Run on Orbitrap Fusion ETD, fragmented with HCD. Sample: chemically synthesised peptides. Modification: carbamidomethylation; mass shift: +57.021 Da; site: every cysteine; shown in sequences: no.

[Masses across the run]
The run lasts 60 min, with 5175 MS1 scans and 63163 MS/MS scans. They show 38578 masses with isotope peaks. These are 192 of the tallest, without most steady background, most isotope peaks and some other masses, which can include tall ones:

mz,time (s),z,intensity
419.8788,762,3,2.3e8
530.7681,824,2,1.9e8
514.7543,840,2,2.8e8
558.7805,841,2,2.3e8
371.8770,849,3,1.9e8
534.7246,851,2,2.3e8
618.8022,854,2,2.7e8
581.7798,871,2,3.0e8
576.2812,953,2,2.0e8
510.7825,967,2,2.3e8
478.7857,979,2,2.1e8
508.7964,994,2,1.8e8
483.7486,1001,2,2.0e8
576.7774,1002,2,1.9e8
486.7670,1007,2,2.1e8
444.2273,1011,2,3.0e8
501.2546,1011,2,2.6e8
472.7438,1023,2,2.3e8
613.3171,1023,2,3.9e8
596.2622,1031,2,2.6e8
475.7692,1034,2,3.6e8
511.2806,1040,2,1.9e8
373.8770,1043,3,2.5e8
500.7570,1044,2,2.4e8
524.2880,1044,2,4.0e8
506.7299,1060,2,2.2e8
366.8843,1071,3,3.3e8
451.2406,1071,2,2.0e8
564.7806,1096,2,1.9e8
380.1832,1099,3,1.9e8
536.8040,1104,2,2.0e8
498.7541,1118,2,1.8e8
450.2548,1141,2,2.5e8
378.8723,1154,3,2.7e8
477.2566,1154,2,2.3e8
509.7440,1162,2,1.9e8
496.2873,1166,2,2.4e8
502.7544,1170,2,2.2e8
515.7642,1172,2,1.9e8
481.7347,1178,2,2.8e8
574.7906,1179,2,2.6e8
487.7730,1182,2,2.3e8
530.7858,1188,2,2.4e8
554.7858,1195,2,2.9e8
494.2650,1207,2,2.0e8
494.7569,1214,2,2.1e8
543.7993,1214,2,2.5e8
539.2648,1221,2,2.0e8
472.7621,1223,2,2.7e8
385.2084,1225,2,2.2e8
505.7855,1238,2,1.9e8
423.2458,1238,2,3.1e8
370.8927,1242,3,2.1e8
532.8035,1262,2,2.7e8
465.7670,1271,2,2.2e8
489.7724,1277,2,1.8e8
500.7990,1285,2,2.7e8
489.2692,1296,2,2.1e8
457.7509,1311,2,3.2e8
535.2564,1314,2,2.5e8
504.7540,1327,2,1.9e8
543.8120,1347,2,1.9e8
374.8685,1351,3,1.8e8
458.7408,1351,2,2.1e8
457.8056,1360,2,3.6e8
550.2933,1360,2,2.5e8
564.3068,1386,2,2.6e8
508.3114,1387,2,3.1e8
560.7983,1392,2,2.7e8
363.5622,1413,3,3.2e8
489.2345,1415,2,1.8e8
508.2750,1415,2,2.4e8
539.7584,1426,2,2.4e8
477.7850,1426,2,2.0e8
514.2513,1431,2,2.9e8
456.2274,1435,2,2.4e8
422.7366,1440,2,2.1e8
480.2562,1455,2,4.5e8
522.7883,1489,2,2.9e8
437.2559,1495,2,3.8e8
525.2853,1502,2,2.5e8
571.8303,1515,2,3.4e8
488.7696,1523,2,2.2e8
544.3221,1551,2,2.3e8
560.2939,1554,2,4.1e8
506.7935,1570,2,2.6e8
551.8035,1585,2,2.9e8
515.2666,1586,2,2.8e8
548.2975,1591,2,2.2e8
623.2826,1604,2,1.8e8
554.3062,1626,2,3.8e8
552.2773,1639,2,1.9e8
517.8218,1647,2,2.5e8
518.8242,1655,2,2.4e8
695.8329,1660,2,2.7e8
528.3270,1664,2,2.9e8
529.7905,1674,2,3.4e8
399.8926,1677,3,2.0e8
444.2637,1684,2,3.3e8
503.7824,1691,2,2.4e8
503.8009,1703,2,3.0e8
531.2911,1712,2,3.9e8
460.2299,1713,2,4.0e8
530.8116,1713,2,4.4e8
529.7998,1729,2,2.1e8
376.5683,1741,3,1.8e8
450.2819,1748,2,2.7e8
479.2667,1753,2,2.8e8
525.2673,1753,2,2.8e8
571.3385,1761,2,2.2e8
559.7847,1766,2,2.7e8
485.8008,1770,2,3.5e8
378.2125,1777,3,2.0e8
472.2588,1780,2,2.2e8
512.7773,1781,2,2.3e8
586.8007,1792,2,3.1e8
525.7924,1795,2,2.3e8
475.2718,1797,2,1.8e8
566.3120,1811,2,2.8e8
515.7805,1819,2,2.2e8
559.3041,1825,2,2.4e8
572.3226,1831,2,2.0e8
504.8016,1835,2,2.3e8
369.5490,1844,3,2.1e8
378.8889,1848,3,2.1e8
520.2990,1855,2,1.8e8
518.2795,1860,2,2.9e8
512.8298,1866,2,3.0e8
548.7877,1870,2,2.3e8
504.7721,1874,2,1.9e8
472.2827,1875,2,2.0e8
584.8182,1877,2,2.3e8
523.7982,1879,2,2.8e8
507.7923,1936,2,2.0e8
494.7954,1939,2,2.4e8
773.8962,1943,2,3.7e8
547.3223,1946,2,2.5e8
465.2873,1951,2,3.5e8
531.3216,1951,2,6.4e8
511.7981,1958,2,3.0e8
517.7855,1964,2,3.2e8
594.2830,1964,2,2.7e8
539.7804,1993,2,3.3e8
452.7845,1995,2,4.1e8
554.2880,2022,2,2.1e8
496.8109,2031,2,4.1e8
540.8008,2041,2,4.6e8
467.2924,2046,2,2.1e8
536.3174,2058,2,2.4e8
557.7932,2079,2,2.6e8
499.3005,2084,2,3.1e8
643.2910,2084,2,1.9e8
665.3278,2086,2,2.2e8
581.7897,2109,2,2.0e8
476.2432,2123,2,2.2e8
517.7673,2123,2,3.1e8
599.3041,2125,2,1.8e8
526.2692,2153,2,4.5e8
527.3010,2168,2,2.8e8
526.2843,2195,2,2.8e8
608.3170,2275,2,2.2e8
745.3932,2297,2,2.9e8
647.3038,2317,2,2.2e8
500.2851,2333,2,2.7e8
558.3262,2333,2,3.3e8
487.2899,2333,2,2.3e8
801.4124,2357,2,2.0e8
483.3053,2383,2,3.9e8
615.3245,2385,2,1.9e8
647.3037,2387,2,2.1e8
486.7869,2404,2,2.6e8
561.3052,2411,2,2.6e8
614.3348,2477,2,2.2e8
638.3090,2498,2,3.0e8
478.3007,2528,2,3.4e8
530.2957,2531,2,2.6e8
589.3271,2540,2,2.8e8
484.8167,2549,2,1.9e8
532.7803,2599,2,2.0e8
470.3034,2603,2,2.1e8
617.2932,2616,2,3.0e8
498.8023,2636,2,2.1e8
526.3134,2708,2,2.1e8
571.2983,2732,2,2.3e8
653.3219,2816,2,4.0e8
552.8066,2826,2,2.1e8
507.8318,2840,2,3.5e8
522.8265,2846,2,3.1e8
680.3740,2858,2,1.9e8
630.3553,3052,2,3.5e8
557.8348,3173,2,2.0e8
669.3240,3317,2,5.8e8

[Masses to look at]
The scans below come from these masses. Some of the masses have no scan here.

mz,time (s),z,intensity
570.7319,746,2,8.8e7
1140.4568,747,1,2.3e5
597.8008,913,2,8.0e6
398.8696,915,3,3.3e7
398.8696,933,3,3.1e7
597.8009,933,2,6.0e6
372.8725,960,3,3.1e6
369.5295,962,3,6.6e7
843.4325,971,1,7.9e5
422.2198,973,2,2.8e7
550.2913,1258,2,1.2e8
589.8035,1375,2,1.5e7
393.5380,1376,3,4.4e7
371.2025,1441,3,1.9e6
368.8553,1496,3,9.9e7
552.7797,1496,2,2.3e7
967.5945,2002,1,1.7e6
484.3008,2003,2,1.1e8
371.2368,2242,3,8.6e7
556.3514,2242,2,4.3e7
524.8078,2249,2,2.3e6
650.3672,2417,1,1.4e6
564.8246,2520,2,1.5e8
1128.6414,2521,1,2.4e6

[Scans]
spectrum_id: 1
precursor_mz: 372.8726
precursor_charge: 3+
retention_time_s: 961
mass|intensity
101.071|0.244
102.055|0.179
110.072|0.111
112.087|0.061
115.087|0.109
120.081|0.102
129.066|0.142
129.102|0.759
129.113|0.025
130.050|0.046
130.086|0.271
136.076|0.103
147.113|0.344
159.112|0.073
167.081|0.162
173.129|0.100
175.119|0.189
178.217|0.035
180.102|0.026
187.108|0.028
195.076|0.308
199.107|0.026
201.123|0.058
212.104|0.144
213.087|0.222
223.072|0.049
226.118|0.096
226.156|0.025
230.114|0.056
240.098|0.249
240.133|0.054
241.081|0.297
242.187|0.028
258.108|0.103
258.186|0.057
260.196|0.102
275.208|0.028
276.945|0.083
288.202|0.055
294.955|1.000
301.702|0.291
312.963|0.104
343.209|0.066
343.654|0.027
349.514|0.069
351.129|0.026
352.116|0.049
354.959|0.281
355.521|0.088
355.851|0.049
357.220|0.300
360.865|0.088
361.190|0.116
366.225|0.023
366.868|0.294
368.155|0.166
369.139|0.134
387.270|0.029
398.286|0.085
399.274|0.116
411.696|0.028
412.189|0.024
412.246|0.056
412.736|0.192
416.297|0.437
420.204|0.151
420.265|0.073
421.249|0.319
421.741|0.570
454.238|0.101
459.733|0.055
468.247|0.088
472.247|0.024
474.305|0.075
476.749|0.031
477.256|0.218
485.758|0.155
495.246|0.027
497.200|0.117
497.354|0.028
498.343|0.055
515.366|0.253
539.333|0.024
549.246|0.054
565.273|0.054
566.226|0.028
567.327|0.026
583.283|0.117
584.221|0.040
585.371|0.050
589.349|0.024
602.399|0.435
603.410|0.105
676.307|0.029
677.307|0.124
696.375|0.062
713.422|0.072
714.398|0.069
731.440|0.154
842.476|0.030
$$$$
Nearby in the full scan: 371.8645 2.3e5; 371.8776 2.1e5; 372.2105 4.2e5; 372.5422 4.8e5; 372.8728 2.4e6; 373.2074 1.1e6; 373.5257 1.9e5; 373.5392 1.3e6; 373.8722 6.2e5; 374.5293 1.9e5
Annotated peaks:
101.071	a1
102.055	immonium E
112.087	immonium R-NH3
129.102	y1-H2O
129.113	immonium R
130.086	y1-NH3
147.113	y1
159.112	internal SV-CO
187.108	internal SV
230.114	a2
240.098	b2-H2O
241.081	b2-NH3
242.187	y2-H2O
258.108	b2
258.186	y4++
260.196	y2
301.702	y5++
343.209	internal SVR
357.220	y6-H2O++
366.225	y6++
366.868	precursor-H2O+++
368.155	b3-H2O
369.139	b3-NH3
398.286	y3-H2O
399.274	y3-NH3
416.297	y3
420.204	b7-H2O++
421.249	y7-H2O++
421.741	y7-NH3++
472.247	internal ESVR
476.749	b8-H2O++
497.200	b4-H2O
497.354	y4-H2O
498.343	y4-NH3
515.366	y4
585.371	y5-NH3
602.399	y5
603.410	y5 isotope
731.440	y6
842.476	y7-NH3
Best candidate: QEQESVRLK
Conf.: confident, 99%

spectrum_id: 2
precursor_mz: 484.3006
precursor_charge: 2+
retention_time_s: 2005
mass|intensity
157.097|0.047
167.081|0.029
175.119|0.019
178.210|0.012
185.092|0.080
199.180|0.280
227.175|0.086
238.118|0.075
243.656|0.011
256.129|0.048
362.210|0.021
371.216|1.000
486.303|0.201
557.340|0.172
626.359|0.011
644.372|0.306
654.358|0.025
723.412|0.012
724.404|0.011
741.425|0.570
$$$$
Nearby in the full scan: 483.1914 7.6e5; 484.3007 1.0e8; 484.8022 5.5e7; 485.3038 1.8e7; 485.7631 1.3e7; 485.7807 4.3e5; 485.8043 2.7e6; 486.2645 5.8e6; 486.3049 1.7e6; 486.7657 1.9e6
Annotated peaks:
157.097	internal PS-CO
167.081	internal PS-H2O
175.119	y1
185.092	internal PS
199.180	a2
227.175	b2
238.118	internal PSA-H2O
243.656	y4++
256.129	internal PSA
362.210	y7-H2O++
371.216	y7++
486.303	y4
557.340	y5
626.359	y6-H2O
644.372	y6
723.412	y7-H2O
724.404	y7-NH3
741.425	y7
Best candidate: LLPSAPTLR
Conf.: probable, 90%

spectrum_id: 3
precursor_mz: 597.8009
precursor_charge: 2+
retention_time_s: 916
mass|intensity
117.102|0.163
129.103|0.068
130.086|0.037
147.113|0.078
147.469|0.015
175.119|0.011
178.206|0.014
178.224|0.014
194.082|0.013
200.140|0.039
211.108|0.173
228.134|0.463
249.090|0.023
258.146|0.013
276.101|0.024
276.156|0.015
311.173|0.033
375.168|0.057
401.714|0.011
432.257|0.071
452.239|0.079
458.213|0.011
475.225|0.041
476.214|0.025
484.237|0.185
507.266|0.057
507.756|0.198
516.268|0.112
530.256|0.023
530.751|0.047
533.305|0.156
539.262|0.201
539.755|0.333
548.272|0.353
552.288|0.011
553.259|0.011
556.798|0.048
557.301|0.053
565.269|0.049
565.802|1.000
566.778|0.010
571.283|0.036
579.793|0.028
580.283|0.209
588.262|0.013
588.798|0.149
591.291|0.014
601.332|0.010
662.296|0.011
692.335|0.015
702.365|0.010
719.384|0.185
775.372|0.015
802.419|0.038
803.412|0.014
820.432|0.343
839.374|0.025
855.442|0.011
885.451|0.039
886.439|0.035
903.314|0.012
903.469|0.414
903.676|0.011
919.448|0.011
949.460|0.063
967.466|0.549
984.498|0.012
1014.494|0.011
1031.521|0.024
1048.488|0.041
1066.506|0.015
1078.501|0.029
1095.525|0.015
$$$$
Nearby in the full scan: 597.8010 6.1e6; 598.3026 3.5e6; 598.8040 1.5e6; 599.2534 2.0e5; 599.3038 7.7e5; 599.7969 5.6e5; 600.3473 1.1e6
Annotated peaks:
129.103	y1-H2O
130.086	y1-NH3
147.113	y1
200.140	a2
211.108	b2-NH3
228.134	b2
249.090	internal M[+15.9949]T
258.146	y2-H2O
276.101	internal QM[+15.9949]
276.156	y2
311.173	b3-CH4SO
375.168	b3
401.714	y6-H2O++
432.257	y3
452.239	y7-CH4SO++
476.214	b4
484.237	y7++
516.268	y8-CH4SO++
533.305	y4
539.262	y8-H2O++
539.755	y8-NH3++
548.272	y8++
565.802	precursor-CH4SO++
588.798	precursor-H2O++
662.296	b5
719.384	y5
802.419	y6-H2O
803.412	y6-NH3
820.432	y6
855.442	b7-CH4SO
903.469	y7-CH4SO
919.448	b7
949.460	y7-H2O
967.466	y7
984.498	b8-CH4SO
1031.521	y8-CH4SO
1048.488	b8
1078.501	y8-NH3
1095.525	y8
Best candidate: VQM[+15.9949]TWTREK
Conf.: confident, 99%

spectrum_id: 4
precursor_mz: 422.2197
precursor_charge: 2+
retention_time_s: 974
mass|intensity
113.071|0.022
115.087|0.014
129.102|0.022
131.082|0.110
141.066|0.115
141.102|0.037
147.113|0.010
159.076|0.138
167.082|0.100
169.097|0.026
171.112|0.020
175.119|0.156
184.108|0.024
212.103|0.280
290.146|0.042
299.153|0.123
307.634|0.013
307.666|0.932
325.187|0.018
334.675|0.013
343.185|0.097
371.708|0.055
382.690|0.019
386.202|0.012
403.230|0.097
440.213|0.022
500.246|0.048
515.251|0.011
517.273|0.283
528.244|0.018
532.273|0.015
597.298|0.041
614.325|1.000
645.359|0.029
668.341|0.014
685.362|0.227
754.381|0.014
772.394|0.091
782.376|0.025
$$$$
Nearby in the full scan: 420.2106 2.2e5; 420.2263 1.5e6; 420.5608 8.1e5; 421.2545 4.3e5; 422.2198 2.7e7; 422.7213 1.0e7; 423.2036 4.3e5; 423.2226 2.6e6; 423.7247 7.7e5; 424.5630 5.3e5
Annotated peaks:
131.082	a2
141.066	b2-H2O
141.102	internal AP-CO
159.076	b2
169.097	internal AP
175.119	y1
212.103	b3-H2O
290.146	y2
299.153	y5-NH3++
307.666	y5++
325.187	internal PNL
334.675	y6-NH3++
343.185	y6++
386.202	y3-NH3
403.230	y3
440.213	internal PNLD
500.246	y4-NH3
517.273	y4
597.298	y5-NH3
614.325	y5
668.341	y6-NH3
685.362	y6
754.381	y7-H2O
772.394	y7
Best candidate: ASAPNLDR
Conf.: confident, 99%

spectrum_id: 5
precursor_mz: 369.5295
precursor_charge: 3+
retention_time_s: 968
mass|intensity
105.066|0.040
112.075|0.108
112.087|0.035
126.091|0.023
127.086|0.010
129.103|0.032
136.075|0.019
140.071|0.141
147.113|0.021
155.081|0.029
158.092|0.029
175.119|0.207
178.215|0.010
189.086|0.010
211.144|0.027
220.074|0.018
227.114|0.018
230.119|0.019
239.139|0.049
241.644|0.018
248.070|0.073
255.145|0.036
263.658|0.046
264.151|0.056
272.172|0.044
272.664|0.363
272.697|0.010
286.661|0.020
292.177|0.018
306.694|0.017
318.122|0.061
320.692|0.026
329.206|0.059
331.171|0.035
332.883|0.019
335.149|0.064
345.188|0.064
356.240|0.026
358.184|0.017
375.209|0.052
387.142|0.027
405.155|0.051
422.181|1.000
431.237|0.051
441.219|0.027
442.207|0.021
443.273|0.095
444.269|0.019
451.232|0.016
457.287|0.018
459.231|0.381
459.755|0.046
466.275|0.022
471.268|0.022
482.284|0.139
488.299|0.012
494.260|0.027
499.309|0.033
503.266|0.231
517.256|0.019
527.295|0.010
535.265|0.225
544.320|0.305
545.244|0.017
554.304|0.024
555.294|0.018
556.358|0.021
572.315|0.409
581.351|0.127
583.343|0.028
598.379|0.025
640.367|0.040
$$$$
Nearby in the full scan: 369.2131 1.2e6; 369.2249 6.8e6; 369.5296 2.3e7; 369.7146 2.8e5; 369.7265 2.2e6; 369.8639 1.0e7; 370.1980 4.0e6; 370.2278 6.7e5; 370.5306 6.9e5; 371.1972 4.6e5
Annotated peaks:
112.087	immonium R-NH3
158.092	y1-NH3
175.119	y1
189.086	b2
220.074	internal SC-CO
230.119	b4++
248.070	internal SC
286.661	b5++
318.122	y2-NH3
335.149	y2
345.188	b3
358.184	internal SRN
405.155	y3-NH3
422.181	y3
431.237	a4
441.219	b4-H2O
442.207	b4-NH3
459.231	b4
459.755	y7++
471.268	internal SRNI
494.260	y8-H2O++
503.266	y8++
517.256	y4-H2O
535.265	y4
544.320	a5
554.304	b5-H2O
555.294	b5-NH3
572.315	b5
Best candidate: TSRNIISCR
Conf.: confident, 99%

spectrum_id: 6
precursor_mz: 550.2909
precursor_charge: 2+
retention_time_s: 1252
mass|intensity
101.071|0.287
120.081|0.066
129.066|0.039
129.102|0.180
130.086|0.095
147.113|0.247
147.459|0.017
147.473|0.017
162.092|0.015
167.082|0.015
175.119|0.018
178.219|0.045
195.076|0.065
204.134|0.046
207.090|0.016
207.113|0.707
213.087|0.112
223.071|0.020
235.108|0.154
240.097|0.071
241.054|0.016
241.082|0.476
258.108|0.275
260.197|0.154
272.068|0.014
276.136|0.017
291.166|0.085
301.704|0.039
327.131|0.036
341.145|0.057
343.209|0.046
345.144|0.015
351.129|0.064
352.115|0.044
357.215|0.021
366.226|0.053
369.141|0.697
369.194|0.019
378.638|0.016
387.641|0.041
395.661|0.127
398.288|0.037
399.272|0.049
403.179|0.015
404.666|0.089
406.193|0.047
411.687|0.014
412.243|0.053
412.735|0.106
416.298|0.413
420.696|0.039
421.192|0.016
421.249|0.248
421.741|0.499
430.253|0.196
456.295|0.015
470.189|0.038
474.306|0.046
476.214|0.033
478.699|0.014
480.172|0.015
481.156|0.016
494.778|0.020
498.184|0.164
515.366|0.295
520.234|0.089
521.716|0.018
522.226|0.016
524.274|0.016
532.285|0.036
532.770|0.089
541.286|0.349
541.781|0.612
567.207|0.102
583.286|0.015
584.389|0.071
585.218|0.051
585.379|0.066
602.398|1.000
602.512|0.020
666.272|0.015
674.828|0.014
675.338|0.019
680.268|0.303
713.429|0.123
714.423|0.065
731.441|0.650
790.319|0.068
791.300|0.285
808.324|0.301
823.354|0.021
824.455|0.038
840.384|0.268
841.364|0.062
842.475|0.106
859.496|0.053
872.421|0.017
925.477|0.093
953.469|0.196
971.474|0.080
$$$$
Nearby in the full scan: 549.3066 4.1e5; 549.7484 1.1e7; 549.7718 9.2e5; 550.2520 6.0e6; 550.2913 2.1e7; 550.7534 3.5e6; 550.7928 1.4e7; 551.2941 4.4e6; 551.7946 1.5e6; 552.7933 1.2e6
Against scan 1, the neutral mass is about 17.03 Da lighter. Recurring here: that scan's y1, y2, y3, y4, y5, y5++, y6 and y6++. Shifted by that mass: that scan's b2 to 241.082.
Annotated peaks:
101.071	immonium Q
129.102	y1-H2O
130.086	y1-NH3
147.113	y1
213.087	a2
223.071	b2-H2O
240.097	internal EQ-H2O
241.082	b2
258.108	internal EQ
260.197	y2
301.704	y5++
327.131	internal QES-H2O
341.145	a3
343.209	internal SVR
345.144	internal QES
351.129	b3-H2O
352.115	b3-NH3
357.215	y6-H2O++
366.226	y6++
369.141	b3
398.288	y3-H2O
399.272	y3-NH3
411.687	b7-H2O++
416.298	y3
420.696	b7++
421.192	b7++ isotope
421.249	y7-H2O++
421.741	y7-NH3++
430.253	y7++
456.295	internal SVRL
470.189	a4
480.172	b4-H2O
481.156	b4-NH3
494.778	y8++
498.184	b4
515.366	y4
541.286	precursor-H2O++
541.781	precursor-NH3++
567.207	b5-H2O
584.389	y5-H2O
585.218	b5
602.398	y5
666.272	b6-H2O
713.429	y6-H2O
714.423	y6-H2O isotope
731.441	y6
823.354	b7-NH3
840.384	b7
842.475	y7-NH3
859.496	y7
925.477	a8
953.469	b8
Best candidate: [-17.0265]-QEQESVRLK
Conf.: confident, 99%

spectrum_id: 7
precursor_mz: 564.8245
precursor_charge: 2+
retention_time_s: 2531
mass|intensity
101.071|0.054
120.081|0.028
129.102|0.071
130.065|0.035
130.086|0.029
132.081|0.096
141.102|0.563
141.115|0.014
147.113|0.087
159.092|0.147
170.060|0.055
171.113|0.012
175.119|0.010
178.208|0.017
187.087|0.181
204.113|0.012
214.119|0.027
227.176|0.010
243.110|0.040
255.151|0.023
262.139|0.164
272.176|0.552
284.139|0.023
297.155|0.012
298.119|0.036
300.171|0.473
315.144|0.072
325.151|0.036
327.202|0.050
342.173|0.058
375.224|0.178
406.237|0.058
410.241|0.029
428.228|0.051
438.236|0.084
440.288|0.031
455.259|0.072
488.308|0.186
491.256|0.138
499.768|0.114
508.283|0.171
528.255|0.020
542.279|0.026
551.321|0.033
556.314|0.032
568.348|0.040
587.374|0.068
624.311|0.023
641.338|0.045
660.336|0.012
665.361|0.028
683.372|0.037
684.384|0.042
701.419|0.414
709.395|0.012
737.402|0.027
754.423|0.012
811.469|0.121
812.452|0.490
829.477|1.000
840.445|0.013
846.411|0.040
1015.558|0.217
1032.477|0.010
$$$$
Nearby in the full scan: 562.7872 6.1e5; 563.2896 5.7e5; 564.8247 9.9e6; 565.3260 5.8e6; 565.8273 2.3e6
Annotated peaks:
101.071	immonium Q
129.102	y1-H2O
130.086	y1-NH3
147.113	y1
159.092	immonium W
214.119	internal NV
227.176	internal LL
243.110	internal QN
262.139	y2
272.176	a2
300.171	b2
315.144	internal WQ
327.202	internal NVL
342.173	internal QNV
375.224	y3
406.237	y7-H2O++
428.228	b3
440.288	internal NVLL
455.259	internal QNVL
488.308	y4
499.768	y8-NH3++
508.283	y8++
528.255	internal WQNV
556.314	precursor-NH3++
587.374	y5
624.311	b5-NH3
641.338	b5
701.419	y6
737.402	b6-NH3
754.423	b6
811.469	y7-H2O
812.452	y7-NH3
829.477	y7
1015.558	y8
Best candidate: LWQNVLLDK
Conf.: confident, 99%

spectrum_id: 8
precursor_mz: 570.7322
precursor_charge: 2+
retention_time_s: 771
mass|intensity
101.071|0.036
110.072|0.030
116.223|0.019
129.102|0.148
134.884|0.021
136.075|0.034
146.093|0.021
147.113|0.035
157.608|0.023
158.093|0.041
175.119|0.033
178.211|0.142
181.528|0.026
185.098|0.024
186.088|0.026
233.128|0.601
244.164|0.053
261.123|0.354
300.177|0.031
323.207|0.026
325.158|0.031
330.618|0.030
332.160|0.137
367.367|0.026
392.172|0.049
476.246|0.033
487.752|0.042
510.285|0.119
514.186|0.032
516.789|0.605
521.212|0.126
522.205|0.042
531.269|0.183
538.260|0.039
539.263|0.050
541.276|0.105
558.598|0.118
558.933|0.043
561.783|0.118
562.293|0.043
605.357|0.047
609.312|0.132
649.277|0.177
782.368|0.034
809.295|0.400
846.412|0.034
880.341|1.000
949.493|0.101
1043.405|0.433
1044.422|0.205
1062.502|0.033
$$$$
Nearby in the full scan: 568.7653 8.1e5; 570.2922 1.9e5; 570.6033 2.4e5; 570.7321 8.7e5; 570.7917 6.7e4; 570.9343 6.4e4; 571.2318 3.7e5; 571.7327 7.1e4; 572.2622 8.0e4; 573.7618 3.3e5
Annotated peaks:
101.071	immonium Q
136.075	immonium Y
158.093	y1-NH3
175.119	y1
233.128	a2
261.123	b2
332.160	b3
392.172	y3
521.212	y4
522.205	y8++
649.277	y5
809.295	y6
880.341	y7
1043.405	y8
1044.422	y8 isotope
Best candidate: PYACQECGR
Conf.: confident, 99%

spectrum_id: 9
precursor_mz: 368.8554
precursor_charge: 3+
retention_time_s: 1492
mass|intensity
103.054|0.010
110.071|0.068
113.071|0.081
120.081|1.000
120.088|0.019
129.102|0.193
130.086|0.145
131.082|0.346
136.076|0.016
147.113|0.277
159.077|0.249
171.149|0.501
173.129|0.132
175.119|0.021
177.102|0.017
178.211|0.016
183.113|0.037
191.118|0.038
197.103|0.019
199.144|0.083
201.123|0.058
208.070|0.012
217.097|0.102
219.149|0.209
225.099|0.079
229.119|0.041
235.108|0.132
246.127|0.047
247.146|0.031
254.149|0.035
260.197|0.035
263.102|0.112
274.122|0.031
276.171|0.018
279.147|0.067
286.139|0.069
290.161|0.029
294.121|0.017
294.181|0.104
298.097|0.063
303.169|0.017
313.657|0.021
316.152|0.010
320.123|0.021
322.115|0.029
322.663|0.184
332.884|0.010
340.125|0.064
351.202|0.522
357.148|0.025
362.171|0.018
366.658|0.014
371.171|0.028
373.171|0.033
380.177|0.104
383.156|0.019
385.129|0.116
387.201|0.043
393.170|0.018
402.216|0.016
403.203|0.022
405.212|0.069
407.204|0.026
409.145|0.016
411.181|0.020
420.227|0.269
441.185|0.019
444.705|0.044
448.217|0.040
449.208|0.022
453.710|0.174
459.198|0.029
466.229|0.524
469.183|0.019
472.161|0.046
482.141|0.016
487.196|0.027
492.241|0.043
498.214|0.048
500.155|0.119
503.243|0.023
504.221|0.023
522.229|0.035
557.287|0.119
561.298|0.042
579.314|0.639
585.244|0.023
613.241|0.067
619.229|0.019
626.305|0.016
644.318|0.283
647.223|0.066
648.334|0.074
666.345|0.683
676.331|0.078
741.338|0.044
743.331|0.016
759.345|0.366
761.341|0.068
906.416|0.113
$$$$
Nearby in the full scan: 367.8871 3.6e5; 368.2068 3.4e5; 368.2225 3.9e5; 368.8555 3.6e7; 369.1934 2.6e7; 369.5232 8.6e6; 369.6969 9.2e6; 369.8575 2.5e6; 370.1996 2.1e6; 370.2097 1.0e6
Annotated peaks:
110.071	immonium H
120.081	immonium F
129.102	y1-H2O
130.086	y1-NH3
147.113	y1
171.149	a2
199.144	b2
260.197	y2
279.147	y4++
313.657	y5-H2O++
322.115	internal DSH-H2O
322.663	y5++
340.125	internal DSH
362.171	internal VFD
371.171	y6-H2O++
380.177	y6++
385.129	internal SHC
402.216	y3-H2O
403.203	y3-NH3
411.181	internal HCL
420.227	y3
444.705	y7-H2O++
449.208	internal VFDS
453.710	y7++
487.196	internal FDSH
498.214	internal SHCL
500.155	internal DSHC
503.243	y8++
557.287	y4
626.305	y5-H2O
644.318	y5
741.338	y6-H2O
759.345	y6
906.416	y7
Best candidate: VVFDSHCLK
Conf.: confident, 99%

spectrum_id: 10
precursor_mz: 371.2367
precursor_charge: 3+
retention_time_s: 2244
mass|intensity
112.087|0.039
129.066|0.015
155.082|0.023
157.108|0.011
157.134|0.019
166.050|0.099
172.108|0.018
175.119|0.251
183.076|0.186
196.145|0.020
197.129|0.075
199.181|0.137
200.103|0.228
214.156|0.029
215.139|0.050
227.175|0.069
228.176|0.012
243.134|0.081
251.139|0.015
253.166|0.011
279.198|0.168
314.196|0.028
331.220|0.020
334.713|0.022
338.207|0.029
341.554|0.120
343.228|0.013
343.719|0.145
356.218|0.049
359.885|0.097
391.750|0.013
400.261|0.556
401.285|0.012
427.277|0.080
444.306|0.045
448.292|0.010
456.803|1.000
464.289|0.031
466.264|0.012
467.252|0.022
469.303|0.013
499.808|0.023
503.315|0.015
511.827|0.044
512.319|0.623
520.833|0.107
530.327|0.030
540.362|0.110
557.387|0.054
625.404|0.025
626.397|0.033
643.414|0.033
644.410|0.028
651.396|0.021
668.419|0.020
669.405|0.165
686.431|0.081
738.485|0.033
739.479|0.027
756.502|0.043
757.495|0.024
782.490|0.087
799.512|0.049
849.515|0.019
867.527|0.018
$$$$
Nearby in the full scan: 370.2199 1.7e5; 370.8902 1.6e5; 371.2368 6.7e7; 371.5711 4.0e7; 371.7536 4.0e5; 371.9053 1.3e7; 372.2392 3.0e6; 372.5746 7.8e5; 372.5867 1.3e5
Annotated peaks:
112.087	immonium R-NH3
157.108	y1-H2O
172.108	a2
175.119	y1
183.076	b2-NH3
199.181	internal IL-CO
200.103	b2
215.139	internal LE-CO
227.175	internal IL
228.176	internal IL isotope
243.134	internal LE
279.198	y4++
314.196	y2-NH3
331.220	y2
334.713	y5-H2O++
338.207	internal ILE-H2O
343.719	y5++
356.218	internal ILE
391.750	y6-NH3++
400.261	y6++
427.277	y3-NH3
444.306	y3
448.292	y7-NH3++
456.803	y7++
469.303	internal ILEI
511.827	y8-H2O++
512.319	y8-NH3++
520.833	y8++
540.362	y4-NH3
557.387	y4
669.405	y5-NH3
686.431	y5
782.490	y6-NH3
799.512	y6
Best candidate: AQILEILRR
Conf.: confident, 99%

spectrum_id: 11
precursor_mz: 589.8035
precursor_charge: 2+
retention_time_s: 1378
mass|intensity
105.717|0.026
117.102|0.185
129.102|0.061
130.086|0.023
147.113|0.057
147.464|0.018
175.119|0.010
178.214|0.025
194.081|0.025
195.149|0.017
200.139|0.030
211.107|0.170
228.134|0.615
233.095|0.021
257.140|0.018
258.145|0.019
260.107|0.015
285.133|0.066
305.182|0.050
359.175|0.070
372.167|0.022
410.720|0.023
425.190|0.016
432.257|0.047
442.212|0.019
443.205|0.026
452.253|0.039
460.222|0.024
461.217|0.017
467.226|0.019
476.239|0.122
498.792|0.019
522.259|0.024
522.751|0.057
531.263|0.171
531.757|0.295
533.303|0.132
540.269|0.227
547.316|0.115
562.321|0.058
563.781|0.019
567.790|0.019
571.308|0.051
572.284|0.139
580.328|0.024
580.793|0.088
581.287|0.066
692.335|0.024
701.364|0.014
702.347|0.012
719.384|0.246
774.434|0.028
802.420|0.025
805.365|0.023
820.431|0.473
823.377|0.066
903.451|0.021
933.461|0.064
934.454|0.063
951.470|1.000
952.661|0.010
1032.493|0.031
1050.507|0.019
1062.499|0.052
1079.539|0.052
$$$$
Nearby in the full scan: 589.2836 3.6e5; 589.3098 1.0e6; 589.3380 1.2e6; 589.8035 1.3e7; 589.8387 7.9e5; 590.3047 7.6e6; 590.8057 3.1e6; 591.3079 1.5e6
Compared with scan 3, the neutral mass is about 15.99 Da lighter. Shared peaks include that scan's b2, y1, y3, y4, y5 and y6. Shifted by that mass: that scan's b3 to 359.175, b4 to 460.222, b7 to 903.451, b8 to 1032.493, y7 to 951.470.
Annotated peaks:
129.102	y1-H2O
130.086	y1-NH3
147.113	y1
200.139	a2
211.107	b2-NH3
228.134	b2
233.095	internal MT
258.145	y2-H2O
260.107	internal QM
359.175	b3
410.720	y6++
432.257	y3
442.212	b4-H2O
460.222	b4
476.239	y7++
531.263	y8-H2O++
531.757	y8-NH3++
533.303	y4
540.269	y8++
580.793	precursor-H2O++
581.287	precursor-NH3++
719.384	y5
802.420	y6-H2O
820.431	y6
903.451	b7
933.461	y7-H2O
934.454	y7-NH3
951.470	y7
1032.493	b8
1062.499	y8-NH3
1079.539	y8
Best candidate: VQMTWTREK
Conf.: confident, 99%

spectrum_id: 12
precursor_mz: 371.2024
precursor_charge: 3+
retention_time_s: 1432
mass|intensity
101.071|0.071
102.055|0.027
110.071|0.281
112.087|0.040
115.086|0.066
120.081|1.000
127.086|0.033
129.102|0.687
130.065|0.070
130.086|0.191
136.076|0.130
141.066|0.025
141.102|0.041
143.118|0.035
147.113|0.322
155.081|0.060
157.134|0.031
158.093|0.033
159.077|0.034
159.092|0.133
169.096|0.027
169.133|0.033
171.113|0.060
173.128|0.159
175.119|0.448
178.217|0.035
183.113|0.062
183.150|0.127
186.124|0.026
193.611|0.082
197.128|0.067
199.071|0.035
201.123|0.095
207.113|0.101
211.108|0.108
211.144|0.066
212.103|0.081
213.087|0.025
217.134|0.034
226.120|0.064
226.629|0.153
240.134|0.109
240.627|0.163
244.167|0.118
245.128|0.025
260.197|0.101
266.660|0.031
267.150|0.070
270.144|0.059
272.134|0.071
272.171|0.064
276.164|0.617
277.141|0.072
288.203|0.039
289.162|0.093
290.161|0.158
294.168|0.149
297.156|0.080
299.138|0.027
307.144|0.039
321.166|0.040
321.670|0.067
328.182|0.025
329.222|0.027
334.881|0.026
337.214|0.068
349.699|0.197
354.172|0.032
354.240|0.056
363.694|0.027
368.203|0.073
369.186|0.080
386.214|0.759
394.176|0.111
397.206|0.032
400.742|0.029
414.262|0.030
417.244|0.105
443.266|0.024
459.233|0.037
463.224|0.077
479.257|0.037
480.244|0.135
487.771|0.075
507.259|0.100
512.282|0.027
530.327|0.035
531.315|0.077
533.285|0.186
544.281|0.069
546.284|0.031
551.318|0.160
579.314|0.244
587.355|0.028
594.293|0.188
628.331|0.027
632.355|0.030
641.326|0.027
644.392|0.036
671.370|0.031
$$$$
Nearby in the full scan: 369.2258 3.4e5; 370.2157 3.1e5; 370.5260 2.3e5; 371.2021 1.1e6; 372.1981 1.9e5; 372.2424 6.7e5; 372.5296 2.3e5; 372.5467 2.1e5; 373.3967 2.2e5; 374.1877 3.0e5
Annotated peaks:
110.071	immonium H
112.087	immonium R-NH3
120.081	immonium F
158.093	y1-NH3
159.092	immonium W
175.119	y1
193.611	y3++
212.103	internal PN
217.134	internal FP-CO
240.627	b3++
245.128	internal FP
267.150	y4++
272.134	y2-NH3
277.141	b2-NH3
289.162	y2
290.161	b4++
294.168	b2
363.694	b5++
368.203	y3-H2O
369.186	y3-NH3
386.214	y3
463.224	b3-NH3
479.257	y7-NH3++
480.244	b3
487.771	y7++
533.285	y4
551.318	a4
579.314	b4
632.355	y5
Best candidate: HRWVFPNR
Conf.: confident, 99%

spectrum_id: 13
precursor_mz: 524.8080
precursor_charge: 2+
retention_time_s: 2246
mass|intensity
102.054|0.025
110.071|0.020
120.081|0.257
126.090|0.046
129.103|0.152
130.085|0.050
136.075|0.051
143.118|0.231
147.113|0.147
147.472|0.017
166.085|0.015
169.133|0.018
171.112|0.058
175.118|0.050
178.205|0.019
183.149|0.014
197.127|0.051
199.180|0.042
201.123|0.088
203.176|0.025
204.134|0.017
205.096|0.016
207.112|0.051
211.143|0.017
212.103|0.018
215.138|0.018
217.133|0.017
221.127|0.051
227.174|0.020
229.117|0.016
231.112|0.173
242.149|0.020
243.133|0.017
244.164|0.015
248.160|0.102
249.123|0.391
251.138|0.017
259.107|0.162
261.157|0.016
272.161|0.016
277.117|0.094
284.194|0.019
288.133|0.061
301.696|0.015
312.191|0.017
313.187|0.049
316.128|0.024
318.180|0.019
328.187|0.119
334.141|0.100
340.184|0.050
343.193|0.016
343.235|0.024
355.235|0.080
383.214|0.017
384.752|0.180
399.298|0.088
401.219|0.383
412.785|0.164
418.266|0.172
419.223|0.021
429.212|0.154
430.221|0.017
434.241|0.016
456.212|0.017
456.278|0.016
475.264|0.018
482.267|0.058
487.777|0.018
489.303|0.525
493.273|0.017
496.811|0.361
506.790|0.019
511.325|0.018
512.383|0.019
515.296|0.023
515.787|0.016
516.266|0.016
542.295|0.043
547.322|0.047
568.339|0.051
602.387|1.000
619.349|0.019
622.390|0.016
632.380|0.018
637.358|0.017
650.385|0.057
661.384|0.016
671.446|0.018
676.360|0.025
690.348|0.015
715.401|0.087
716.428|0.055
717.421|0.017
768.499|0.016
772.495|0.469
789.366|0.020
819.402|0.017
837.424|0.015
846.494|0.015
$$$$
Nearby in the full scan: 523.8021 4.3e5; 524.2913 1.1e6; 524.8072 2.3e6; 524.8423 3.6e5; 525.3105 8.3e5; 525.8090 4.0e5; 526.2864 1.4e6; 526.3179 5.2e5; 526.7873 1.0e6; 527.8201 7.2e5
Annotated peaks: no assignments
Best candidate: unidentified

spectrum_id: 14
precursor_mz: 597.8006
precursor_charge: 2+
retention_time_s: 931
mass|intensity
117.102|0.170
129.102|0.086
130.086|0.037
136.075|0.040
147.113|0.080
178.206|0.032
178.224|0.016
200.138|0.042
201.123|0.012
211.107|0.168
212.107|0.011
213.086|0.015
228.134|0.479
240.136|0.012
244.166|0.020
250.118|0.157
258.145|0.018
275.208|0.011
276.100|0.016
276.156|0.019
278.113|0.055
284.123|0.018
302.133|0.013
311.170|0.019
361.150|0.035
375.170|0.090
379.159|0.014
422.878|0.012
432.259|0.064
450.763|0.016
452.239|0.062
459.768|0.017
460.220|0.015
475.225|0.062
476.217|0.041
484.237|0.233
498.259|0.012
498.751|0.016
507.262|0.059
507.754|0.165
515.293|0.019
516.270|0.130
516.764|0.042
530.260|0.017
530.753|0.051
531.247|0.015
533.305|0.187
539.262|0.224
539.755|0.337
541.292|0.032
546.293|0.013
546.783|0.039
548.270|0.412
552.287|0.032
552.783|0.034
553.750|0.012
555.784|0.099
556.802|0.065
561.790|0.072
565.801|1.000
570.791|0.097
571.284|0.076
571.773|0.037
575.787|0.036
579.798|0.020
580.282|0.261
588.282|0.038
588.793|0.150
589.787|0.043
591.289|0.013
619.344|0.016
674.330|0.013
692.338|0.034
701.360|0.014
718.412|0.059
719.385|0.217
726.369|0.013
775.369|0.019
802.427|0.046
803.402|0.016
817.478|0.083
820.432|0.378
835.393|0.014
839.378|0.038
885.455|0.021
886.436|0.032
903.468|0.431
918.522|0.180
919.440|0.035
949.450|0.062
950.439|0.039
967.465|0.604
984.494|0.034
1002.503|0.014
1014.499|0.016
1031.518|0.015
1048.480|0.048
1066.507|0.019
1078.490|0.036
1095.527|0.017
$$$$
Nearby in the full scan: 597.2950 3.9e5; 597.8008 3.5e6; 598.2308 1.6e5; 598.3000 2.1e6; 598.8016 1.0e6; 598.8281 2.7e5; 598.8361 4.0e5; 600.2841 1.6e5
The same precursor as scan 3 and at about the same time. Shared peaks include scan 3's y3, y4, y5, y6, y7, y7++, y8 and y8++.
Annotated peaks:
129.102	y1-H2O
130.086	y1-NH3
147.113	y1
200.138	a2
211.107	b2-NH3
212.107	b2-NH3 isotope
228.134	b2
258.145	y2-H2O
276.100	internal QM[+15.9949]
276.156	y2
311.170	b3-CH4SO
375.170	b3
432.259	y3
452.239	y7-CH4SO++
476.217	b4
484.237	y7++
515.293	y4-H2O
516.270	y8-CH4SO++
516.764	y8-CH4SO++ isotope
533.305	y4
539.262	y8-H2O++
539.755	y8-NH3++
548.270	y8++
565.801	precursor-CH4SO++
588.793	precursor-H2O++
719.385	y5
802.427	y6-H2O
803.402	y6-NH3
820.432	y6
903.468	y7-CH4SO
919.440	b7
949.450	y7-H2O
950.439	y7-NH3
967.465	y7
984.494	b8-CH4SO
1031.518	y8-CH4SO
1048.480	b8
1078.490	y8-NH3
1095.527	y8
Best candidate: VQM[+15.9949]TWTREK
Conf.: confident, 99%

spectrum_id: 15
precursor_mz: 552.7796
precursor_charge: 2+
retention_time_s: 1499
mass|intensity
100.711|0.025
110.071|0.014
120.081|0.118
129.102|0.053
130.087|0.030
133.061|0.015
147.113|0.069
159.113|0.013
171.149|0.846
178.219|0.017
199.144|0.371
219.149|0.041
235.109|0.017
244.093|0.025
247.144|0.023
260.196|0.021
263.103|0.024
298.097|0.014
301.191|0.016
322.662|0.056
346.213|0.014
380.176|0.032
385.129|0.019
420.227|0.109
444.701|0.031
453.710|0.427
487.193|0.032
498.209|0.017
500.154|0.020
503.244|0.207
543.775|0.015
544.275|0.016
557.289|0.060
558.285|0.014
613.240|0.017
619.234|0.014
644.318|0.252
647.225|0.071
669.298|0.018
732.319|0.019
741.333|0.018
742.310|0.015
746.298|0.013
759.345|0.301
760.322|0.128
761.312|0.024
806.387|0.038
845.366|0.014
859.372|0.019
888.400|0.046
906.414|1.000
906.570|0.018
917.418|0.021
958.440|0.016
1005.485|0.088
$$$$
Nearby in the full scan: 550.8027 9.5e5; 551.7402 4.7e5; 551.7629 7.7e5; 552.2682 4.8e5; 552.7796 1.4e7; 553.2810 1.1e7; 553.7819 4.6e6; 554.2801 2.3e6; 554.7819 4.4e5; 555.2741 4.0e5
Same neutral mass as scan 9, in a different charge state and at about the same time. The peaks in common include scan 9's y4, y5, y5++, y6, y6++, y7, y7++ and y8++.
Annotated peaks:
110.071	immonium H
120.081	immonium F
129.102	y1-H2O
130.087	y1-NH3
147.113	y1
171.149	a2
199.144	b2
219.149	internal VF-CO
235.109	internal FD-CO
247.144	internal VF
260.196	y2
263.103	internal FD
298.097	internal HC
322.662	y5++
346.213	b3
380.176	y6++
385.129	internal SHC
420.227	y3
444.701	y7-H2O++
453.710	y7++
487.193	internal FDSH
498.209	internal SHCL
500.154	internal DSHC
503.244	y8++
543.775	precursor-H2O++
544.275	precursor-H2O++ isotope
557.289	y4
558.285	y4 isotope
644.318	y5
741.333	y6-H2O
759.345	y6
845.366	b7
888.400	y7-H2O
906.414	y7
958.440	b8
1005.485	y8
Best candidate: VVFDSHCLK
Conf.: confident, 99%

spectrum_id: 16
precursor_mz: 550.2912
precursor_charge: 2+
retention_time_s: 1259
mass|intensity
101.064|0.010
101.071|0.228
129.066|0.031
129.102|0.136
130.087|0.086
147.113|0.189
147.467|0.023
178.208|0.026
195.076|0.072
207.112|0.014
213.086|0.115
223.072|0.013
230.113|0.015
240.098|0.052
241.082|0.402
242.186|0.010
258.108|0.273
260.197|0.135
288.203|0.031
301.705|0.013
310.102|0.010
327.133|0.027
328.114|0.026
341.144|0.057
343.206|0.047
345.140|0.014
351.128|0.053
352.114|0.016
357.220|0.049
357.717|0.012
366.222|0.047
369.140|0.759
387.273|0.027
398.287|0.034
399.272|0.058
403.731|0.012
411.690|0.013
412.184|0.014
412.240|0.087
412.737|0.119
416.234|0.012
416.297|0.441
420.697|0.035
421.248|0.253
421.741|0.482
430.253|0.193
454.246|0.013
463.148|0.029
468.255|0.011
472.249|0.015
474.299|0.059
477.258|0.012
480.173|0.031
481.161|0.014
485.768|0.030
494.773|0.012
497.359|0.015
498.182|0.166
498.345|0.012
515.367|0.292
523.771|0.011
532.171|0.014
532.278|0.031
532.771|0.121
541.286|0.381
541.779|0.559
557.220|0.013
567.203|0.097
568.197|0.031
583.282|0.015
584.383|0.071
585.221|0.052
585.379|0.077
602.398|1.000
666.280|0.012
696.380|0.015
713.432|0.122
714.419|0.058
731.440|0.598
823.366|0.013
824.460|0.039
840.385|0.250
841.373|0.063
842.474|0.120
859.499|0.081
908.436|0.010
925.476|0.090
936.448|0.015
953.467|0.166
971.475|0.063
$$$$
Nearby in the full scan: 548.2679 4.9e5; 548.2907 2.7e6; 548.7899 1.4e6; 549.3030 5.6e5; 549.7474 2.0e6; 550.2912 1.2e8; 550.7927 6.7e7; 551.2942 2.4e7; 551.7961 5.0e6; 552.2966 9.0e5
Same precursor as scan 6 and at about the same time. Recurring here: that scan's y4, y5, y5++, y6, y6++, y7, y7++ and y8++.
Annotated peaks:
101.071	immonium Q
129.102	y1-H2O
130.087	y1-NH3
147.113	y1
213.086	a2
223.072	b2-H2O
230.113	internal EQ-CO
240.098	internal EQ-H2O
241.082	b2
242.186	y2-H2O
258.108	internal EQ
260.197	y2
301.705	y5++
327.133	internal QES-H2O
341.144	a3
343.206	internal SVR
345.140	internal QES
351.128	b3-H2O
352.114	b3-NH3
357.220	y6-H2O++
357.717	y6-H2O++ isotope
366.222	y6++
369.140	b3
398.287	y3-H2O
399.272	y3-NH3
411.690	b7-H2O++
412.184	b7-NH3++
416.297	y3
420.697	b7++
421.248	y7-H2O++
421.741	y7-NH3++
430.253	y7++
472.249	internal ESVR
480.173	b4-H2O
481.161	b4-NH3
485.768	y8-H2O++
494.773	y8++
497.359	y4-H2O
498.182	b4
515.367	y4
541.286	precursor-H2O++
541.779	precursor-NH3++
567.203	b5-H2O
568.197	b5-H2O isotope
584.383	y5-H2O
602.398	y5
713.432	y6-H2O
714.419	y6-NH3
731.440	y6
840.385	b7
842.474	y7-NH3
859.499	y7
925.476	a8
936.448	b8-NH3
953.467	b8
Best candidate: [-17.0265]-QEQESVRLK
Conf.: confident, 99%

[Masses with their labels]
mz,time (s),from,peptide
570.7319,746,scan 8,PYACQECGR
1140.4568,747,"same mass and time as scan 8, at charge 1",PYACQECGR
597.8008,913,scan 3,VQM[+15.9949]TWTREK
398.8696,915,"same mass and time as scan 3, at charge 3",VQM[+15.9949]TWTREK
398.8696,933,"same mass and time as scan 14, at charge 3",VQM[+15.9949]TWTREK
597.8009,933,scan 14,VQM[+15.9949]TWTREK
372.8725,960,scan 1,QEQESVRLK
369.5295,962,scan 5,TSRNIISCR
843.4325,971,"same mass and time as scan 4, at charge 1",ASAPNLDR
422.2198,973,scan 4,ASAPNLDR
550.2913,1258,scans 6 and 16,[-17.0265]-QEQESVRLK
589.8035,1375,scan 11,VQMTWTREK
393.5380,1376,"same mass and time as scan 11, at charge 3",VQMTWTREK
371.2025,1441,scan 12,HRWVFPNR
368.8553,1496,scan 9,VVFDSHCLK
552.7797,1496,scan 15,VVFDSHCLK
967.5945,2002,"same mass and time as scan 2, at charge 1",LLPSAPTLR
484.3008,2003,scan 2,LLPSAPTLR
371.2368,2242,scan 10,AQILEILRR
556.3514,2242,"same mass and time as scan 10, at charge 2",AQILEILRR
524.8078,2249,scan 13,unknown
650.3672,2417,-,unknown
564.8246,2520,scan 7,LWQNVLLDK
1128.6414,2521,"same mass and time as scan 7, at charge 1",LWQNVLLDK